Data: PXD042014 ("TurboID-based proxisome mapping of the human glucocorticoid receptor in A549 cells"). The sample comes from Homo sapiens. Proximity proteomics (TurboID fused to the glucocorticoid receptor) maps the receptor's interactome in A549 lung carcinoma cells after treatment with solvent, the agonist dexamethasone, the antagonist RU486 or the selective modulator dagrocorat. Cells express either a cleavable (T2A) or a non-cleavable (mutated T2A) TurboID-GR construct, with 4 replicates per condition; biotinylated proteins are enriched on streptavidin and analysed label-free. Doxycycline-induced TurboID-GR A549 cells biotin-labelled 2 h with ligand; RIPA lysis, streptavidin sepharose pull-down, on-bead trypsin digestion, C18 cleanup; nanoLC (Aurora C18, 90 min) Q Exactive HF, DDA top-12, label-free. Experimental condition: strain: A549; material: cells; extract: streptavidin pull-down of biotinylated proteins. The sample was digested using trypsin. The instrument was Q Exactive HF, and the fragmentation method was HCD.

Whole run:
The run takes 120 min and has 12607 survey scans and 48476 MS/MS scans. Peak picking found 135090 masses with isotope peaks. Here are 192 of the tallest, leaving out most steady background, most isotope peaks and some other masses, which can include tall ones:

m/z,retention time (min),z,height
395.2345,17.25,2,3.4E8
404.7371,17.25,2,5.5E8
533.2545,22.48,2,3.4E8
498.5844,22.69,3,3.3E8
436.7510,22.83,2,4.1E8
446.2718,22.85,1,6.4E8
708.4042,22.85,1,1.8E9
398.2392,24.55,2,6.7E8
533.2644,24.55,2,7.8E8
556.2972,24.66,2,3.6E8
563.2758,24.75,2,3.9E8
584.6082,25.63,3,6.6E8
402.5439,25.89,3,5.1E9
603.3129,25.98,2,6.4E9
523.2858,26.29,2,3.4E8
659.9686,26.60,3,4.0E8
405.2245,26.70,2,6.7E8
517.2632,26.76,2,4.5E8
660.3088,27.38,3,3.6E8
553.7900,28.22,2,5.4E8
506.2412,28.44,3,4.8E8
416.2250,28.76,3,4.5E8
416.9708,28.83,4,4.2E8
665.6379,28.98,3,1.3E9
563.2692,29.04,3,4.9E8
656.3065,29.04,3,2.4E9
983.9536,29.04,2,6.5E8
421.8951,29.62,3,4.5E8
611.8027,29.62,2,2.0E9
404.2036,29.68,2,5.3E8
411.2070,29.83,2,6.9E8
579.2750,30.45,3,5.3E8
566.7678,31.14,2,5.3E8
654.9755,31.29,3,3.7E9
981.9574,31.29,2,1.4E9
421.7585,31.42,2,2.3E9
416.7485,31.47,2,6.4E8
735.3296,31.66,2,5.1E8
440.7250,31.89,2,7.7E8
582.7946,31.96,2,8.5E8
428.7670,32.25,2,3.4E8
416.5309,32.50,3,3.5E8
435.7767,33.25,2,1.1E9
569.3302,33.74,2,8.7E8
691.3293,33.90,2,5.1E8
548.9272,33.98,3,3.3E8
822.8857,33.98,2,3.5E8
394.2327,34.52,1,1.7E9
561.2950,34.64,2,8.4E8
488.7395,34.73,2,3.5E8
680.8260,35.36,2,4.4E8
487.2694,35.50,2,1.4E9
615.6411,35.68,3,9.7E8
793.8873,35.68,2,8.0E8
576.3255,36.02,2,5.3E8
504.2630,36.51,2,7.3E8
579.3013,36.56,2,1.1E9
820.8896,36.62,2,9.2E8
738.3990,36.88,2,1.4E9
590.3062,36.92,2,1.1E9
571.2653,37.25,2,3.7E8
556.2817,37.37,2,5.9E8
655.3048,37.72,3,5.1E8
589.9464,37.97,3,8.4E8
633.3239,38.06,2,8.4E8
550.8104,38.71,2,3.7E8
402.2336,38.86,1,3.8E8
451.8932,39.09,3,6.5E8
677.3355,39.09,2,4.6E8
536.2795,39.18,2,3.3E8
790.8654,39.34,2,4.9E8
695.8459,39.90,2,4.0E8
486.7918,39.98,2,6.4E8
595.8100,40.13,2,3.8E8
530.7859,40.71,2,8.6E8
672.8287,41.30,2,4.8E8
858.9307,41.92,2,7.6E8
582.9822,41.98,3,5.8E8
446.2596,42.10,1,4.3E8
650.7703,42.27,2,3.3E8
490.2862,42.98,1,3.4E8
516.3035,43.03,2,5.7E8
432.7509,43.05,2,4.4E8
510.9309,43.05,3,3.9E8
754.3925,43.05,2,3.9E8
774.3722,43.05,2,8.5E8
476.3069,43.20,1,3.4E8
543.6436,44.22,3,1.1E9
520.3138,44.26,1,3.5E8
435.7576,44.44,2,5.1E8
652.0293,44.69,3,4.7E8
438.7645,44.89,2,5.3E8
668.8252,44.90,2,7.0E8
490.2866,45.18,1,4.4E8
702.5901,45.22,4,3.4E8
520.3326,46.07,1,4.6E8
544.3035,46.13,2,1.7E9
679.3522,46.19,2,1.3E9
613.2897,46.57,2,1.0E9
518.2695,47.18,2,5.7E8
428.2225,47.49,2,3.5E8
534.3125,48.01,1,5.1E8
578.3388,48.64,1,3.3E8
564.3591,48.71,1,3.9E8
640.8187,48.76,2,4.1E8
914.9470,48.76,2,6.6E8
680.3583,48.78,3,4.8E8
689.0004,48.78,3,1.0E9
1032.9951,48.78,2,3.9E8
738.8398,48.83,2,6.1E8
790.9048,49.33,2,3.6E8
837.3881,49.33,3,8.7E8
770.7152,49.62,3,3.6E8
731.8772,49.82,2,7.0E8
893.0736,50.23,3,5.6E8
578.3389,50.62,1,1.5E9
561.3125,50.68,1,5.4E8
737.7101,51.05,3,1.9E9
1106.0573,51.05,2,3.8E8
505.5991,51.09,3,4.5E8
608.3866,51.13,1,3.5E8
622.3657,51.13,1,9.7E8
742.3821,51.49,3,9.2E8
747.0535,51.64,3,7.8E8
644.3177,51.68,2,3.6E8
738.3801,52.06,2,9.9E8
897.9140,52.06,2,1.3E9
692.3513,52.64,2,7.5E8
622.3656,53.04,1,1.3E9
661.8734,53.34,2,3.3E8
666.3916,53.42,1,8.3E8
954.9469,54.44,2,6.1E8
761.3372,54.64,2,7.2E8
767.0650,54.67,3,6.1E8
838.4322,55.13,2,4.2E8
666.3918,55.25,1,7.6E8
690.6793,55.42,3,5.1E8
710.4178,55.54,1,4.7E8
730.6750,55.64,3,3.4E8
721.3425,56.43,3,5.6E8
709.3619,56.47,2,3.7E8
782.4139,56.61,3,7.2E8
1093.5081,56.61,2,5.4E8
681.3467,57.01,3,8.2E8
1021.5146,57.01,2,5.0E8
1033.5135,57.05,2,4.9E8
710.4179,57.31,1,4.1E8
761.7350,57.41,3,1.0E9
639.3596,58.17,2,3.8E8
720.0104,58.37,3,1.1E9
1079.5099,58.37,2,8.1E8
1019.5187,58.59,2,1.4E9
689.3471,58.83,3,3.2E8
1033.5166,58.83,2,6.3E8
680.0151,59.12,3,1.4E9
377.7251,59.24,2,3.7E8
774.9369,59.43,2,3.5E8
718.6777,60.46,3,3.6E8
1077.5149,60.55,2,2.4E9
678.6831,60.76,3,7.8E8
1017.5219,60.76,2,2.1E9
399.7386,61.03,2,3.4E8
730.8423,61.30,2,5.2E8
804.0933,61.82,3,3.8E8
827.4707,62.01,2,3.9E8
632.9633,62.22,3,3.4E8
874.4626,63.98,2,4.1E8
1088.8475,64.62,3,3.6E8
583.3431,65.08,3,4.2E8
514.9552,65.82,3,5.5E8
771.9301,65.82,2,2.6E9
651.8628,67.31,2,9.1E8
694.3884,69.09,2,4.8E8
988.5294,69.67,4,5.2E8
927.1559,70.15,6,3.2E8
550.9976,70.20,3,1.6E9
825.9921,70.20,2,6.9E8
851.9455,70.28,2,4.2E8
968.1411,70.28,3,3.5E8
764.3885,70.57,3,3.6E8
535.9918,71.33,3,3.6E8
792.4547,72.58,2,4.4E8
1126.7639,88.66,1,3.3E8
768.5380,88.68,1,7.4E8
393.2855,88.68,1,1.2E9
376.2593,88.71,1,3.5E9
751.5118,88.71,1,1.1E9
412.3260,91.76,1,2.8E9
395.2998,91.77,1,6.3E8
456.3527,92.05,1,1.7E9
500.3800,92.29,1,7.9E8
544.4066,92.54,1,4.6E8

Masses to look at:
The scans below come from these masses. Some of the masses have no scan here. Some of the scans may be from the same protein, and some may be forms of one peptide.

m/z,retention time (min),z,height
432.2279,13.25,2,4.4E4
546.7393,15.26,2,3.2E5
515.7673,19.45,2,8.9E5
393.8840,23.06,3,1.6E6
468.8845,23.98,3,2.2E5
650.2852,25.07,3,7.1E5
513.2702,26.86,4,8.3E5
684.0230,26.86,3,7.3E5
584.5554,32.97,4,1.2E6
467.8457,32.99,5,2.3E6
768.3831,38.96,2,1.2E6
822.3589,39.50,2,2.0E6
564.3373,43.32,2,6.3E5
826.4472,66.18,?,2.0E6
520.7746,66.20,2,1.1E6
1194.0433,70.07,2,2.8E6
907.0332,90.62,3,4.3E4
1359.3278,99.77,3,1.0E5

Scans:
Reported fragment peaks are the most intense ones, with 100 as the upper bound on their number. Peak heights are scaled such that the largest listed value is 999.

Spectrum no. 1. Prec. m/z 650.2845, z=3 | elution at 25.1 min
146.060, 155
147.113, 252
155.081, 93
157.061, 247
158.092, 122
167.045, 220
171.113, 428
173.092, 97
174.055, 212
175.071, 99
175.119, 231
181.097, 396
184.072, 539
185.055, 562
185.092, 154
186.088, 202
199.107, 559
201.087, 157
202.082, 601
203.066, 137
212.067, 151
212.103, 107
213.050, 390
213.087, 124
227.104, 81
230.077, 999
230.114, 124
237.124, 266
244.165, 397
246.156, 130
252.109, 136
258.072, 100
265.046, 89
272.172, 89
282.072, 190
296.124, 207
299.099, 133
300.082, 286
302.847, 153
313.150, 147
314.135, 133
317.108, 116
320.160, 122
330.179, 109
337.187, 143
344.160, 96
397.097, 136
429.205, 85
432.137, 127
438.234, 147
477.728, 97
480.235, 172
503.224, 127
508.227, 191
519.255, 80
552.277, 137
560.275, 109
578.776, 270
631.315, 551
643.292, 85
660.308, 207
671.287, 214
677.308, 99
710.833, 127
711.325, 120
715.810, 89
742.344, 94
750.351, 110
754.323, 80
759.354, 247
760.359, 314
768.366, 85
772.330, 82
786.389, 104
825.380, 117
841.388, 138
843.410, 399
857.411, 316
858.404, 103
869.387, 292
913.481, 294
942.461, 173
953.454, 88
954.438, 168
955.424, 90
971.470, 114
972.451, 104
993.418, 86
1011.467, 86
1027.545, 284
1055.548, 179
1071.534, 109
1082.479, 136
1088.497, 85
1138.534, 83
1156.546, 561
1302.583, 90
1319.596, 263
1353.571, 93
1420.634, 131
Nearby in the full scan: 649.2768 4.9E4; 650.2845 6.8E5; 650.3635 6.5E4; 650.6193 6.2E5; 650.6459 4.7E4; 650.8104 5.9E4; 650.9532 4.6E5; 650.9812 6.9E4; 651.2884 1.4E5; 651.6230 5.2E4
Matches:
1. NDSDPTYGQQGHPNTW[+3.9949]K (90%)
Protein: Lipoma-preferred partner (LPP, Q93052)
Peak assignments:
147.113: y1+
202.082: a2+
212.067: b2-H2O+
213.050: b2-NH3+
230.077: b2+
296.124: int. DPT-H2O
299.099: b3-H2O+
300.082: b3-NH3+
313.150: int. PNT
314.135: int. DPT
317.108: b3+
320.160: y2-NH3+
337.187: y2+
432.137: b4+
438.234: y3+
477.728: y8-NH3++
503.224: int. PNTW[+3.9949]
552.277: y4+
578.776: y10++
631.315: y5-H2O+
660.308: y11++
710.833: y12++
750.351: y13-H2O++
759.354: y13++
786.389: y6+
843.410: y7+
953.454: y8-H2O+
954.438: y8-NH3+
971.470: y8+
1138.534: y10-H2O+
1156.546: y10+
1302.583: y11-NH3+

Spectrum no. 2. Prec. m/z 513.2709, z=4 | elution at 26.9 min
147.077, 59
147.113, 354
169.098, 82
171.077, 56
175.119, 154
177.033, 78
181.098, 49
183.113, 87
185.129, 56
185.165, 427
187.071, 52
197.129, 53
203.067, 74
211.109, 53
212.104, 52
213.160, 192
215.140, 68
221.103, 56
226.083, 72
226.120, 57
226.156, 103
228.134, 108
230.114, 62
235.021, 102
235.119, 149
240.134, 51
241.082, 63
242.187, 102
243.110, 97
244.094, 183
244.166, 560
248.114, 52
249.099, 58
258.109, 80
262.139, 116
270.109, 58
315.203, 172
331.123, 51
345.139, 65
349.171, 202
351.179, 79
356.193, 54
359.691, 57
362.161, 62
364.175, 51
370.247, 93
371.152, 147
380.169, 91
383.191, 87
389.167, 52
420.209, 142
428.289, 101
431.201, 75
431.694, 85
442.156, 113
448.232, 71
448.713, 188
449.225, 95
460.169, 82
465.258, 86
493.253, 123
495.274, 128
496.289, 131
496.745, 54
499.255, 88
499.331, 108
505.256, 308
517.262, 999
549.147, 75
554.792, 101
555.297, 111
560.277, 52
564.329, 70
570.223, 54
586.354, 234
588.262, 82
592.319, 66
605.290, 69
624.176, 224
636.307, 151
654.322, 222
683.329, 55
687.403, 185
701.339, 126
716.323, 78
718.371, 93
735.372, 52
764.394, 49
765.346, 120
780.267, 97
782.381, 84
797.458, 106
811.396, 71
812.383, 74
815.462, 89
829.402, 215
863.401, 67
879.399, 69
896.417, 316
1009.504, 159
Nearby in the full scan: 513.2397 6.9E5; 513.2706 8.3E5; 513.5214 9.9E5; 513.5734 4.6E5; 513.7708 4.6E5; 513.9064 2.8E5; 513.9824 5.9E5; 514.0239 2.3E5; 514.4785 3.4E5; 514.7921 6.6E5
Matches:
1. LKQESDQLVLNQHPASDK (99%)
Protein: Desmoplakin (DSP, P15924)
Peak assignments:
147.113: y1+
242.187: b2+
262.139: y2+
331.123: int. SDQ
345.139: int. QES
349.171: y3+
351.179: b6++
356.193: int. LNQ
370.247: b3+
380.169: int. NQH
420.209: y4+
448.713: y8++
460.169: int. QESD
493.253: int. LNQH
496.745: y9-NH3++
499.255: y5-H2O+
505.256: y9++
517.262: y5+
554.792: y10++
555.297: y10++ isotope
636.307: y6-H2O+
654.322: y6+
683.329: b6-H2O+
701.339: b6+
765.346: y7-NH3+
782.381: y7+
811.396: b7-H2O+
812.383: b7-NH3+
829.402: b7+
879.399: y8-NH3+
896.417: y8+
1009.504: y9+

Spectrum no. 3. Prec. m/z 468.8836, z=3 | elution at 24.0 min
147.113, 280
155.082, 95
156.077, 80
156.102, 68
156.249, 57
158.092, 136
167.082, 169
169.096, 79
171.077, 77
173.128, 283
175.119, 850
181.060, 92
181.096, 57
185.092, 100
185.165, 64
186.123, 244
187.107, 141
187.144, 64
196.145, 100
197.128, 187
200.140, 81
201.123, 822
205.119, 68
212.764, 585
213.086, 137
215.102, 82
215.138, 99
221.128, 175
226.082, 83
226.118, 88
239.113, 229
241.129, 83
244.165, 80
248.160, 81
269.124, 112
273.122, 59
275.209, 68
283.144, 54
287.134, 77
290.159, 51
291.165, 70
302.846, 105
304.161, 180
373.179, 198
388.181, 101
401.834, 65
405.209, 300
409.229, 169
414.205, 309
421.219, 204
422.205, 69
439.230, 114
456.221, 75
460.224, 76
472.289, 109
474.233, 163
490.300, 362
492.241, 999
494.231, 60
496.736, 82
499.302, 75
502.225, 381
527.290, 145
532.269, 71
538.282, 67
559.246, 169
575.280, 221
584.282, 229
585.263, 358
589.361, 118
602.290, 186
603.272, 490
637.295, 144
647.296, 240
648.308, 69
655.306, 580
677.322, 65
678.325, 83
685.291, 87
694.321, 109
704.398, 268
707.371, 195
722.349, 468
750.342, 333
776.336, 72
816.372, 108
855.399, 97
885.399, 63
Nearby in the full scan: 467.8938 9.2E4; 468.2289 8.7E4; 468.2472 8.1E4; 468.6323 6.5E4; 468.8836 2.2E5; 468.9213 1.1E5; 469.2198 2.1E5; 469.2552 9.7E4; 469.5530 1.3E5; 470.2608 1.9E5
Matches:
1. TRDETFYSTER (99%)
Protein: Kelch-like protein 15 (KLHL15, Q96M94)
Peak assignments:
158.092: y1-NH3+
175.119: y1+
241.129: b2-NH3+
287.134: y2-NH3+
304.161: y2+
373.179: b3+
388.181: y3-NH3+
405.209: y3+
474.233: y4-H2O+
492.241: y4+
502.225: b4+
575.280: a5+
585.263: b5-H2O+
603.272: b5+
637.295: y5-H2O+
655.306: y5+
722.349: a6+
750.342: b6+

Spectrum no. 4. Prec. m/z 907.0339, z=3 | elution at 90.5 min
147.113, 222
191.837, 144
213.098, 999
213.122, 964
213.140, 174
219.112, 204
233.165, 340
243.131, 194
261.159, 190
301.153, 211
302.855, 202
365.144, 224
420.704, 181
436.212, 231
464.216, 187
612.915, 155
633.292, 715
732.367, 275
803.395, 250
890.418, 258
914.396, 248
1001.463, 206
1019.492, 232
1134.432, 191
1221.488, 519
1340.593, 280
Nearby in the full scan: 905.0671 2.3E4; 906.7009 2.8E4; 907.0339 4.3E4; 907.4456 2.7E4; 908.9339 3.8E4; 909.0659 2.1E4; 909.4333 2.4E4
Matches: unassigned

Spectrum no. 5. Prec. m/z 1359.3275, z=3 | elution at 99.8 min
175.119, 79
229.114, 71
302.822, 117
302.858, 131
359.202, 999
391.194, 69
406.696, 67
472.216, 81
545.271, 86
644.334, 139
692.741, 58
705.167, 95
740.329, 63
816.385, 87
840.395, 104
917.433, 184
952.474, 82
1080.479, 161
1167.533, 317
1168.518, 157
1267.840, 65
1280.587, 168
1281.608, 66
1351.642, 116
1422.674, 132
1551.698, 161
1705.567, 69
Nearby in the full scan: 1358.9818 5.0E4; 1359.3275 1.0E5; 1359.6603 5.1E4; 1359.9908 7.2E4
Matches: unassigned

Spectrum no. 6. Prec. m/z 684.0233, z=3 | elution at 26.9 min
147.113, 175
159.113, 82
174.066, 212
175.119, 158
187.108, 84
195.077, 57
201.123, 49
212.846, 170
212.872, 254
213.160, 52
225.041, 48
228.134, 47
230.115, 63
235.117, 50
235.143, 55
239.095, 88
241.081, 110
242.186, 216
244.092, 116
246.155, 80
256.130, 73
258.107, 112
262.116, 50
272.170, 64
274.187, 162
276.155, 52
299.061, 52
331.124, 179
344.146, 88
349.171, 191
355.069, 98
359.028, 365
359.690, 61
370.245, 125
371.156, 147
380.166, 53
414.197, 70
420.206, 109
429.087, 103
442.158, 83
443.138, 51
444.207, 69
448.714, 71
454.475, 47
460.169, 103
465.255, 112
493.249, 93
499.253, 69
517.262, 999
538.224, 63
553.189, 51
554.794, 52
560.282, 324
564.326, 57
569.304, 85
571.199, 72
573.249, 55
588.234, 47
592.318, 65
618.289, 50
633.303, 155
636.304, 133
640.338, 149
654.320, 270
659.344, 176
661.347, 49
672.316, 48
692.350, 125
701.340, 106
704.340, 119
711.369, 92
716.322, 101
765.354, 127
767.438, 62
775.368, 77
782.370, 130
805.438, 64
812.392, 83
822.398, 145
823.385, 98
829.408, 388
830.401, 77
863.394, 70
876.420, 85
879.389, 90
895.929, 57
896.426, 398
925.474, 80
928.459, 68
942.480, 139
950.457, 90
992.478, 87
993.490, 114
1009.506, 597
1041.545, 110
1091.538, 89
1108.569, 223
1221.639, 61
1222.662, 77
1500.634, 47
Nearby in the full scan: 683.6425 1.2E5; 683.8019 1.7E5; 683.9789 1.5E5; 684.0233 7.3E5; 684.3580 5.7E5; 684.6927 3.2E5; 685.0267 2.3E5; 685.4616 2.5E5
The same neutral mass as scan 2, at another charge and at about the same time. The peaks in common include scan 2's y4+, y5+, y6+, y7+, y8+, y8++, y9+ and y10++.
Matches:
1. LKQESDQLVLNQHPASDK (99%)
Protein: Desmoplakin (DSP, P15924)
Peak assignments:
147.113: y1+
213.160: int. LV
228.134: int. LN
230.115: int. QE-CO
235.117: int. HP
242.186: b2+
244.092: int. DQ
256.130: int. PAS
258.107: int. QE
331.124: int. SDQ
349.171: y3+
370.245: b3+
371.156: int. PASD
380.166: int. NQH
420.206: y4+
444.207: int. SDQL
448.714: y8++
460.169: int. QESD
493.249: int. LNQH
499.253: y5-H2O+
517.262: y5+
554.794: y10++
569.304: b10-NH3++
636.304: y6-H2O+
654.320: y6+
701.340: b6+
765.354: y7-NH3+
782.370: y7+
812.392: b7-NH3+
829.408: b7+
879.389: y8-NH3+
895.929: y16-H2O++
896.426: y8+
925.474: b8-NH3+
942.480: b8+
992.478: y9-NH3+
1009.506: y9+
1041.545: b9+
1091.538: y10-NH3+
1108.569: y10+
1221.639: y11+

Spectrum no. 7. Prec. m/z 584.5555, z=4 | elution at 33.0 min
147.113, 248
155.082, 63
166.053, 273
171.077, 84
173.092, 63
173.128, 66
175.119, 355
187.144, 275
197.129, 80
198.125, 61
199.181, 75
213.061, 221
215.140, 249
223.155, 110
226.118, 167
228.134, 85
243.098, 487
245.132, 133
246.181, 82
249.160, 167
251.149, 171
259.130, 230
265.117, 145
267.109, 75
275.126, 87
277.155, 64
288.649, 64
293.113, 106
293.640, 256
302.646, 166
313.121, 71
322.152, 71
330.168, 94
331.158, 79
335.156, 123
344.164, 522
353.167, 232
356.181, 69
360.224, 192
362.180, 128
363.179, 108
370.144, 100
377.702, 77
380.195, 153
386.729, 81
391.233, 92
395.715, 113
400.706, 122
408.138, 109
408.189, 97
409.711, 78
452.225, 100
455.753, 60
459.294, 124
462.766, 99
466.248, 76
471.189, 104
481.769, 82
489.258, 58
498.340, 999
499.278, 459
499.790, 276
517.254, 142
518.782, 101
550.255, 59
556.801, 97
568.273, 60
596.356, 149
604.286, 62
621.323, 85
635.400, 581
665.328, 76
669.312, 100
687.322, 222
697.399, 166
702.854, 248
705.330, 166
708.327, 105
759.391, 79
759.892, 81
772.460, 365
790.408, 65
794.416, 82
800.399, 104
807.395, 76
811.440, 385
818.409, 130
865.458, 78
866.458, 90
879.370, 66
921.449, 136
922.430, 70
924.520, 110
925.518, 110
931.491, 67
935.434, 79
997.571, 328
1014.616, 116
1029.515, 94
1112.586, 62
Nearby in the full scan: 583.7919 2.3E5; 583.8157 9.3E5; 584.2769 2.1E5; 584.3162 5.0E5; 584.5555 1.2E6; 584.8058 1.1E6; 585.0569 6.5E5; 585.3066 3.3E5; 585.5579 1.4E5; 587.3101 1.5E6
Matches:
1. HLEHSTIIYEDPQHHPLLR (99%)
Protein: DDB1- and CUL4-associated factor 7 (DCAF7, P61962)
Peak assignments:
173.092: b4+++
175.119: y1+
187.144: int. TI-CO
197.129: int. TI-H2O
198.125: int. PQ-CO
215.140: int. TI
223.155: a2+
226.118: int. PQ
249.160: int. IY-CO
251.149: b2+
259.130: b4++
265.117: int. YE-CO
267.109: int. EH
275.126: int. HH
277.155: int. IY
293.113: int. YE
293.640: b5-H2O++
302.646: b5++
344.164: b6-H2O++
353.167: b6++
362.180: b3-H2O+
363.179: int. PQH
380.195: b3+
386.729: y6++
400.706: b7-H2O++
408.138: int. YED
409.711: b7++
466.248: b8++
489.258: a4+
498.340: y4+
517.254: b4+
556.801: y9++
604.286: b5+
621.323: y10++
635.400: y5+
687.322: b6-H2O+
702.854: y11++
705.330: b6+
759.391: y12++
759.892: y12++ isotope
772.460: y6+
800.399: b7-H2O+
818.409: b7+
866.458: y14++
931.491: b8+
997.571: y8+
1112.586: y9+

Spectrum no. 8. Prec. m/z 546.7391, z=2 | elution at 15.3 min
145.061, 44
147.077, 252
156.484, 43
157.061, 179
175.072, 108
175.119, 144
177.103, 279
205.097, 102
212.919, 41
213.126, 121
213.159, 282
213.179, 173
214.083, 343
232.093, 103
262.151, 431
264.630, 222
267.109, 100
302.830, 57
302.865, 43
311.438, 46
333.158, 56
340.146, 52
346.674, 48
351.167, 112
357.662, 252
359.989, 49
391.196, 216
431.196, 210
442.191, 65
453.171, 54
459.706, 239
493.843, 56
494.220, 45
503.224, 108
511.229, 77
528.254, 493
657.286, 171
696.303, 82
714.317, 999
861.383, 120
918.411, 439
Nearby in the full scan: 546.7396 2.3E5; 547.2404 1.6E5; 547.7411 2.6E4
Matches:
1. SSGFGQ[+0.9840]HESR (99%)
Protein: Filaggrin-2 (FLG2, Q5D862), a common contaminant
Peak assignments:
145.061: int. SG
147.077: a2+
157.061: b2-H2O+
175.072: b2+
175.119: y1+
177.103: int. GF-CO
205.097: int. GF
214.083: b3-H2O+
232.093: b3+
262.151: y2+
267.109: int. Q[+0.9840]H
357.662: y6++
391.196: y3+
431.196: y7++
453.171: int. GQ[+0.9840]HE
459.706: y8++
494.220: y9-H2O++
503.224: y9++
511.229: y4-NH3+
528.254: y4+
657.286: y5+
696.303: y6-H2O+
714.317: y6+
861.383: y7+
918.411: y8+

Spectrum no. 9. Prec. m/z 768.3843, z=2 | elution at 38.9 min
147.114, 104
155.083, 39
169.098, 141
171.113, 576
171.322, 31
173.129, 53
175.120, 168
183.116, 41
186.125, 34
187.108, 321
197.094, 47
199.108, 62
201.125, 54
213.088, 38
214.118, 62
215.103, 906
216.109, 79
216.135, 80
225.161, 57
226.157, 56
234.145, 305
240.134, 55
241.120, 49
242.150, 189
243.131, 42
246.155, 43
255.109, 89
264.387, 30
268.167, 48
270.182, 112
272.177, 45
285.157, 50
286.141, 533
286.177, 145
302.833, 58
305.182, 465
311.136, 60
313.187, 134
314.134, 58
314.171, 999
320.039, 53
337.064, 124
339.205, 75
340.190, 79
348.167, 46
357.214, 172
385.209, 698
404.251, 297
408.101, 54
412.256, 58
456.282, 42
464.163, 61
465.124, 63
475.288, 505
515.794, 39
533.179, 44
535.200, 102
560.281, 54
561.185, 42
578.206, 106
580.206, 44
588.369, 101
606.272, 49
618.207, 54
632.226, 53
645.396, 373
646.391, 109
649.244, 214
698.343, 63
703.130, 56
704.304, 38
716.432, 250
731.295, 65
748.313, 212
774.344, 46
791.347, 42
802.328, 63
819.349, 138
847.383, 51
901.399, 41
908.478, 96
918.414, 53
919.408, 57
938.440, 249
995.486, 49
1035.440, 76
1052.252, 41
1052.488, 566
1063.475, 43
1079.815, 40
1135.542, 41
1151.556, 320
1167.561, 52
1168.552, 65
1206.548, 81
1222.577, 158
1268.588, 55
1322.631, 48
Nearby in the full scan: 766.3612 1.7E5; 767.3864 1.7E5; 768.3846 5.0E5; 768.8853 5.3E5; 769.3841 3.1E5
Matches:
1. VDVAVNC[+119.0041]AGIAVASK (90%)
Protein: 3-hydroxyacyl-CoA dehydrogenase type-2 (HSD17B10, Q99714)
Peak assignments:
147.114: y1+
171.113: int. VA
186.125: int. VN-CO
187.108: a2+
197.094: b2-H2O+
214.118: int. VN
215.103: b2+
216.135: y2-H2O+
234.145: y2+
242.150: int. AGI
270.182: int. VAV
285.157: int. AVN
286.141: int. DVA
286.177: a3+
305.182: y3+
313.187: int. AGIA
314.171: b3+
337.064: int. NC[+119.0041]
357.214: a4+
385.209: b4+
404.251: y4+
408.101: int. NC[+119.0041]A
464.163: int. C[+119.0041]AGI
465.124: int. NC[+119.0041]AG
475.288: y5+
588.369: y6+
645.396: y7+
716.432: y8+
802.328: b7-H2O+
938.440: y9+
1052.488: y10+
1151.556: y11+

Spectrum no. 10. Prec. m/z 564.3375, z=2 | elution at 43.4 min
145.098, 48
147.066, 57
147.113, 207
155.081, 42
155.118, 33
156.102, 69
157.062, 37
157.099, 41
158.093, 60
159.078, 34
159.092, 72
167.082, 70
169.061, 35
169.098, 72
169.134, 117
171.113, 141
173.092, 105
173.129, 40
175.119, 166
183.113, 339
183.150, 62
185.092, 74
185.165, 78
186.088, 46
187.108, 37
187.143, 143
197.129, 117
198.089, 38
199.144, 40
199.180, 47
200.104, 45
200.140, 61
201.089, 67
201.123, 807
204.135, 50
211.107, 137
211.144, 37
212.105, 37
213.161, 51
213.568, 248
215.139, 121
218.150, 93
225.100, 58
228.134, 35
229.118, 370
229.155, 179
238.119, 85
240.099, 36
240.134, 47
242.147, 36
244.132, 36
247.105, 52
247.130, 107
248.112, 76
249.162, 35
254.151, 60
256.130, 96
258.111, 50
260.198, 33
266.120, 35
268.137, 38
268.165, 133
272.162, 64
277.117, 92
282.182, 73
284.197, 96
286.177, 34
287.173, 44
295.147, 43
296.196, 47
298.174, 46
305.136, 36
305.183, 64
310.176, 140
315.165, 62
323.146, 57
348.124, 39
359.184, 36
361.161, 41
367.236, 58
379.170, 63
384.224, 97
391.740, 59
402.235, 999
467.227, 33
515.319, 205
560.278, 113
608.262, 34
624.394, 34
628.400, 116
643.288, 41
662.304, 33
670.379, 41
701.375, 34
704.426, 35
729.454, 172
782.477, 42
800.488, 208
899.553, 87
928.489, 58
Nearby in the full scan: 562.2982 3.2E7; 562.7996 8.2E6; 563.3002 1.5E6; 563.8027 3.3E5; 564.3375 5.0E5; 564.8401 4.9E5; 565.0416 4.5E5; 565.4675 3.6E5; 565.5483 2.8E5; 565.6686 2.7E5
Matches:
1. EVVATLLPSAK (99%)
Protein: Motile sperm domain-containing protein 1 (MOSPD1, Q9UJG1)
Peak assignments:
145.098: int. AT-CO
147.113: y1+
155.081: int. AT-H2O
157.099: int. PS-CO
159.078: int. SA
167.082: int. PS-H2O
171.113: int. VA
173.092: int. AT
183.150: int. LP-CO
185.092: int. PS
187.143: int. TL-CO
197.129: int. TL-H2O
199.144: int. VV
200.140: y2-H2O+
201.123: a2+
211.107: b2-H2O+
211.144: int. LP
215.139: int. TL
218.150: y2+
229.118: b2+
238.119: int. PSA-H2O
254.151: int. VAT-H2O
256.130: int. PSA
268.165: int. ATL-H2O
272.162: int. VAT
286.177: int. ATL
287.173: y3-H2O+
298.174: int. LPS
305.183: y3+
310.176: b3-H2O+
384.224: y4-H2O+
391.740: y8-H2O++
402.235: y4+
515.319: y5+
628.400: y6+
729.454: y7+
782.477: y8-H2O+
800.488: y8+
899.553: y9+

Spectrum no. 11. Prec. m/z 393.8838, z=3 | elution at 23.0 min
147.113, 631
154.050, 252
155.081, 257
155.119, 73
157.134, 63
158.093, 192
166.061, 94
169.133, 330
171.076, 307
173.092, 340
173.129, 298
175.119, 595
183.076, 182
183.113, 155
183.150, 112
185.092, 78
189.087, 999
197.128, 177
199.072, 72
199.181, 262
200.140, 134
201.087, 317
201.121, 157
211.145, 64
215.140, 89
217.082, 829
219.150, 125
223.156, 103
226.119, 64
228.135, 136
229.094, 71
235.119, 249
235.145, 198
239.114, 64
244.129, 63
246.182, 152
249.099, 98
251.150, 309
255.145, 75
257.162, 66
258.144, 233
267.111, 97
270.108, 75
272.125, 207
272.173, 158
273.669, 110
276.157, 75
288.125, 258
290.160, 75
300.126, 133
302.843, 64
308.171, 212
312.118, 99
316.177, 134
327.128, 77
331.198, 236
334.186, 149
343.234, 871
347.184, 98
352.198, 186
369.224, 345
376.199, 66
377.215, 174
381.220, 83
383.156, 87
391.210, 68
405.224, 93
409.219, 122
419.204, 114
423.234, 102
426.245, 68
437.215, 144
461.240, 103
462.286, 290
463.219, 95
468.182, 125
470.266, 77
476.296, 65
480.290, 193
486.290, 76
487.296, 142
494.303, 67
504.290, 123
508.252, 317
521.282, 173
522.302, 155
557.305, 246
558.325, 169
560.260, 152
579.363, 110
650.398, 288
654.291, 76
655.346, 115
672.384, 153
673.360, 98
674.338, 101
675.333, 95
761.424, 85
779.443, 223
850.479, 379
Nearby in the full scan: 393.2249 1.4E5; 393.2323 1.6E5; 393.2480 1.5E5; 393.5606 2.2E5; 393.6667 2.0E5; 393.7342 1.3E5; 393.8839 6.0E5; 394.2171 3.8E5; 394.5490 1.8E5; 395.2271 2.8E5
Matches:
1. ISEAEAVHPVK (99%)
Protein: Malonyl-CoA decarboxylase, mitochondrial (MLYCD, O95822)
Peak assignments:
147.113: y1+
173.129: a2+
183.113: b2-H2O+
201.121: b2+
246.182: y2+
272.125: int. AEA
308.171: int. AVH
334.186: int. VHP
343.234: y3+
381.220: y7-H2O++
405.224: int. AVHP
419.204: b8++
437.215: int. EAVH
462.286: y4-H2O+
480.290: y4+
579.363: y5+
650.398: y6+
761.424: y7-H2O+
779.443: y7+
850.479: y8+

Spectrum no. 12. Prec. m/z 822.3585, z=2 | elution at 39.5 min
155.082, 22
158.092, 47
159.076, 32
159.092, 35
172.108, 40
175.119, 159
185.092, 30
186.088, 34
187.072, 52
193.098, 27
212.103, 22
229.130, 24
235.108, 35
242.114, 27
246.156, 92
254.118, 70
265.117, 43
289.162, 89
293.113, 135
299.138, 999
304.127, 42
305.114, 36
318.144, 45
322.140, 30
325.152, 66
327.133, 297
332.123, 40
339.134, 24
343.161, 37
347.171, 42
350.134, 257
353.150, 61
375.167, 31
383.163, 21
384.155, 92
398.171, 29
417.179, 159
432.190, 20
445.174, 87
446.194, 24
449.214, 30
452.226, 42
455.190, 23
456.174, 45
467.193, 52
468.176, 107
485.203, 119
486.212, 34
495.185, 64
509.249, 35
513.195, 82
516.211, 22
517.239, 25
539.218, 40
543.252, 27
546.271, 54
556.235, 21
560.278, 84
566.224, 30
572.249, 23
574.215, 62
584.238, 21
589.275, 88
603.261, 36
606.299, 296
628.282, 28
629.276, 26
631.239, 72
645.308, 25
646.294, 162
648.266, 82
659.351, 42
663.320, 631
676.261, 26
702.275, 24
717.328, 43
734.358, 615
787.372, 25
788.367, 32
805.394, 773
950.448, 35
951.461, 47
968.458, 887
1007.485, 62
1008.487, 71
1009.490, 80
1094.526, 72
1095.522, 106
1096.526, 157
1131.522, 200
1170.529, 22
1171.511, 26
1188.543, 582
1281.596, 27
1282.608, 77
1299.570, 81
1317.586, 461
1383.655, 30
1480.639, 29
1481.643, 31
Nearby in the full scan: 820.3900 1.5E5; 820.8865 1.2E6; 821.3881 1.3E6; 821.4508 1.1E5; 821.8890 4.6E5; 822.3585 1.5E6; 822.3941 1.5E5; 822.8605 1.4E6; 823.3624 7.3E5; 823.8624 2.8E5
Matches:
1. YYEGYYAAGPGYGGR (99%)
Protein: Lipoma-preferred partner (LPP, Q93052)
Peak assignments:
155.082: int. GP
158.092: y1-NH3+
159.076: int. EG-CO
175.119: y1+
187.072: int. EG
212.103: int. GPG
235.108: int. YA
265.117: int. YE-CO
289.162: y3+
293.113: int. YE
299.138: a2+
318.144: int. PGY
327.133: b2+
332.123: int. YEG-H2O
350.134: int. YEG
375.167: int. GPGY
384.155: int. GYY
398.171: int. YYA
432.190: int. PGYGG
452.226: y4+
455.190: int. GYYA
456.174: b3+
485.203: a4+
495.185: b4-H2O+
509.249: y5+
513.195: b4+
589.275: y6-NH3+
606.299: y6+
646.294: y7-NH3+
648.266: a5+
663.320: y7+
676.261: b5+
717.328: y8-NH3+
734.358: y8+
788.367: y9-NH3+
805.394: y9+
968.458: y10+
1131.522: y11+
1171.511: y12-NH3+
1188.543: y12+
1299.570: y13-H2O+
1317.586: y13+
1480.639: y14+
1481.643: y14+ isotope

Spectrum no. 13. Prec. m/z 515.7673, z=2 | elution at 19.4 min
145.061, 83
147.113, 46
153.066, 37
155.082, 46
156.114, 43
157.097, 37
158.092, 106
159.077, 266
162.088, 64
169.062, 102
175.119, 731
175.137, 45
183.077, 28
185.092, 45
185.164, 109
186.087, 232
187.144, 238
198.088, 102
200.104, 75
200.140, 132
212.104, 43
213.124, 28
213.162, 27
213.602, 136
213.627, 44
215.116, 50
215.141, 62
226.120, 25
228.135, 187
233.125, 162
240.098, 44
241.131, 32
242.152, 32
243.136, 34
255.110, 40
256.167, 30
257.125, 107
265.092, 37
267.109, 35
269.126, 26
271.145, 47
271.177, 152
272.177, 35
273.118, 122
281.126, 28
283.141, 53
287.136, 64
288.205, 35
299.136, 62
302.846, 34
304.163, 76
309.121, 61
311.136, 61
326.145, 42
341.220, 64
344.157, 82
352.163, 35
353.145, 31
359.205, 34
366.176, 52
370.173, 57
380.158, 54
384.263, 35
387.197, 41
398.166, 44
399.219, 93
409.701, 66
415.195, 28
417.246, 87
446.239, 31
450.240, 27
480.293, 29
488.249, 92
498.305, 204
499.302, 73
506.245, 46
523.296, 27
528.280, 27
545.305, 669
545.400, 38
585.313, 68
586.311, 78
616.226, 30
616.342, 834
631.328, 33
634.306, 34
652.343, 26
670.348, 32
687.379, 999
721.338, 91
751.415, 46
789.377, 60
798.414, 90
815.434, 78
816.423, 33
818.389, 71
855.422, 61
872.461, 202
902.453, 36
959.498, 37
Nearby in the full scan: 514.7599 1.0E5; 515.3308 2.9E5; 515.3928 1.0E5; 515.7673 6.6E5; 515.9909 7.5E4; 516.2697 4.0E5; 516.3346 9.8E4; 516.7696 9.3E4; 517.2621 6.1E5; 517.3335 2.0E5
Matches:
1. ASGQAAGALER (99%)
Protein: Malonyl-CoA decarboxylase, mitochondrial (MLYCD, O95822)
Peak assignments:
145.061: int. SG
158.092: y1-NH3+
159.077: b2+
175.119: y1+
186.087: int. GQ
198.088: b3-H2O+
200.104: int. QA
215.141: int. LE-CO
242.152: int. GAL
243.136: int. LE
255.110: int. SGQ-H2O
257.125: int. GQA
273.118: int. SGQ
287.136: y2-NH3+
304.163: y2+
326.145: b4-H2O+
344.157: b4+
387.197: a5+
398.166: b5-NH3+
399.219: y8-H2O++
415.195: b5+
417.246: y3+
528.280: y5-NH3+
545.305: y5+
616.342: y6+
670.348: y7-NH3+
687.379: y7+
798.414: y8-NH3+
815.434: y8+
872.461: y9+
959.498: y10+

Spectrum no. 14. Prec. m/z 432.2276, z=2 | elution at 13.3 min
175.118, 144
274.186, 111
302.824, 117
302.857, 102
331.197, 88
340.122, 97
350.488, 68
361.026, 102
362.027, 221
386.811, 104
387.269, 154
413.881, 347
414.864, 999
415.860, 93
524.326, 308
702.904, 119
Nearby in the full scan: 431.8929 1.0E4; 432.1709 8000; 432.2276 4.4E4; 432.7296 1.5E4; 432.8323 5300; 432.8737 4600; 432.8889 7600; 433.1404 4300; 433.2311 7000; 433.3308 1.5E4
Matches:
1. SDHHLVR (99%)
Protein: PC-esterase domain-containing protein 1B (PCED1B, Q96HM7)
Peak assignments:
175.118: y1+
274.186: y2+
331.197: y5++
340.122: b3+
387.269: y3+
524.326: y4+

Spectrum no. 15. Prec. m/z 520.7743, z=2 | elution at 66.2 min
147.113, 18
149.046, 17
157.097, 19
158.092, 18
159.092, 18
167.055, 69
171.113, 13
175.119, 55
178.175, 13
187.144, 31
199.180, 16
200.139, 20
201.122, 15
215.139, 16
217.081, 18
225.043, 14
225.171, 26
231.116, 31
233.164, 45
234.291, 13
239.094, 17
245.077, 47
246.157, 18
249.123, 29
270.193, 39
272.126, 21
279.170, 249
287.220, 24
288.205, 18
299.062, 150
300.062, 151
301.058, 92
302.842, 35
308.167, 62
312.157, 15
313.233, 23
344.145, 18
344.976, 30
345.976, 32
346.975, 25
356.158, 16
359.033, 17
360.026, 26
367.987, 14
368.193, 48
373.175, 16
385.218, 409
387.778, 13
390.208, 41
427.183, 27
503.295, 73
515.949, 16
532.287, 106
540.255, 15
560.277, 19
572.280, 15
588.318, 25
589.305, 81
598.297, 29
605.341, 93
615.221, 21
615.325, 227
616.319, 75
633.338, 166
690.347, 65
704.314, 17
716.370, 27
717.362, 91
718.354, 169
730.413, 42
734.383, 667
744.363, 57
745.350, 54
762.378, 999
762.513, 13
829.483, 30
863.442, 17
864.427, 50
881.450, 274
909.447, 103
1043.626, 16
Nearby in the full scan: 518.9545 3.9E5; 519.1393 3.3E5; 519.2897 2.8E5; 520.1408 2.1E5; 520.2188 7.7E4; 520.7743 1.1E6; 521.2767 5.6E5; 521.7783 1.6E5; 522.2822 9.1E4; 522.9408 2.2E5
Matches:
1. RLDFTEFL (99%)
Protein: Filaggrin-2 (FLG2, Q5D862), a common contaminant
Peak assignments:
249.123: int. FT
270.193: b2+
279.170: y2+
308.167: b5-H2O++
368.193: b3-NH3+
373.175: b6-NH3++
385.218: b3+
390.208: y3-H2O+
532.287: b4+
605.341: a5+
615.325: b5-H2O+
633.338: b5+
734.383: a6+
744.363: b6-H2O+
745.350: b6-NH3+
762.378: b6+
881.450: a7+
909.447: b7+

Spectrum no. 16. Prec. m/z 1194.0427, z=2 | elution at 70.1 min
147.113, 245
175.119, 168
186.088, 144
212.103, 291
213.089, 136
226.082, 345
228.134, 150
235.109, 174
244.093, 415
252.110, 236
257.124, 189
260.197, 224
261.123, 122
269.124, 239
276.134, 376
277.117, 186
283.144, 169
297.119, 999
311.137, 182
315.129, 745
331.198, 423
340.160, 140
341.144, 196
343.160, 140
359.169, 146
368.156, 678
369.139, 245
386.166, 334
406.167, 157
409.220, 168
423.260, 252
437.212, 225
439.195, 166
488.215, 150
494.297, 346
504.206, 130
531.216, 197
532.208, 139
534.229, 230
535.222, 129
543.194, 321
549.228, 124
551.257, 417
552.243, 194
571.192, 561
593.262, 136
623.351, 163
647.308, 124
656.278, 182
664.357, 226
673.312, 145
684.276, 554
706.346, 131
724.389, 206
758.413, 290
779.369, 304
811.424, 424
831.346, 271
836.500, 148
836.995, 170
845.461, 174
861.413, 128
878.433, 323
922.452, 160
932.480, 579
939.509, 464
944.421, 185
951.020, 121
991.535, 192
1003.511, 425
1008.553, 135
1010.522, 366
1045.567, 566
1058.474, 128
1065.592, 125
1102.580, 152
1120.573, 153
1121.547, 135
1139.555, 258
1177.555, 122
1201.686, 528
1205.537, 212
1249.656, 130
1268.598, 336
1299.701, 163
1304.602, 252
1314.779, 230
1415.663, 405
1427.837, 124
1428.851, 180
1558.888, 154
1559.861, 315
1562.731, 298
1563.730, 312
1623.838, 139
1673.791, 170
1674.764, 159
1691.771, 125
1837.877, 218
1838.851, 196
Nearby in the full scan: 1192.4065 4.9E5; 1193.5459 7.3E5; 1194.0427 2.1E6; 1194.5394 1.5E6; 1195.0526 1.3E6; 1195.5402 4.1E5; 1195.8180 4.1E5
Matches:
1. ENAAYFQ[+0.9840]FFEEAQSTEAYLK (95%)
Protein: Desmoplakin (DSP, P15924)
Peak assignments:
147.113: y1+
226.082: b2-H2O+
244.093: b2+
257.124: int. NAA
260.197: y2+
297.119: b3-H2O+
315.129: b3+
368.156: b4-H2O+
369.139: b4-NH3+
386.166: b4+
423.260: y3+
494.297: y4+
531.216: b5-H2O+
532.208: b5-NH3+
549.228: b5+
724.389: y6+
811.424: y7+
922.452: y8-NH3+
1010.522: y9+
1121.547: y10-H2O+
1139.555: y10+
1268.598: y11+
1415.663: y12+
1562.731: y13+
1563.730: y13+ isotope
1674.764: y14-NH3+
1691.771: y14+
1838.851: y15+

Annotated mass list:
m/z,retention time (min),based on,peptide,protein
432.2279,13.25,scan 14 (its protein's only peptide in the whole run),SDHHLVR,PCED1B (rests on one peptide)
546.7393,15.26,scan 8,SSGFGQ[+0.9840]HESR,"FLG2, a contaminant"
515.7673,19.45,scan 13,ASGQAAGALER,MLYCD
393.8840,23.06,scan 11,ISEAEAVHPVK,MLYCD
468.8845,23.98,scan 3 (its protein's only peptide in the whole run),TRDETFYSTER,KLHL15 (rests on one peptide)
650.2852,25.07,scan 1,NDSDPTYGQQGHPNTW[+3.9949]K,LPP
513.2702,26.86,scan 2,LKQESDQLVLNQHPASDK,DSP
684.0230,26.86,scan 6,LKQESDQLVLNQHPASDK,DSP
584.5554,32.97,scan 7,HLEHSTIIYEDPQHHPLLR,DCAF7
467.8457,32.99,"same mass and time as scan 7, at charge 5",HLEHSTIIYEDPQHHPLLR,DCAF7
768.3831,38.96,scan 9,VDVAVNC[+119.0041]AGIAVASK,HSD17B10
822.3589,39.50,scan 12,YYEGYYAAGPGYGGR,LPP
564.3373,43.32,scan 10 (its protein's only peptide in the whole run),EVVATLLPSAK,MOSPD1 (rests on one peptide)
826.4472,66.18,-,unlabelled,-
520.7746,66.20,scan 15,RLDFTEFL,"FLG2, a contaminant"
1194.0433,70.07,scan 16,ENAAYFQ[+0.9840]FFEEAQSTEAYLK,DSP
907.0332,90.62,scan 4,unlabelled,-
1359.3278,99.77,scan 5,unlabelled,-

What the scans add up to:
- Scans 1 and 12: 2 peptides of Lipoma-preferred partner (LPP, Q93052). These scans cover residues 296-327 of its 612 residues.
- Scans 2, 6 and 16: 2 peptides of Desmoplakin (DSP, P15924). These scans cover residues 329-346 and 374-393 of its 2871 residues.
- Scans 8 and 15: 2 peptides of Filaggrin-2 (FLG2, Q5D862), a common contaminant. These scans cover residues 68-75 and 528-537 of its 2391 residues.
- Scans 11 and 13: 2 peptides of Malonyl-CoA decarboxylase, mitochondrial (MLYCD, O95822). These scans cover residues 28-38 and 212-222 of its 493 residues.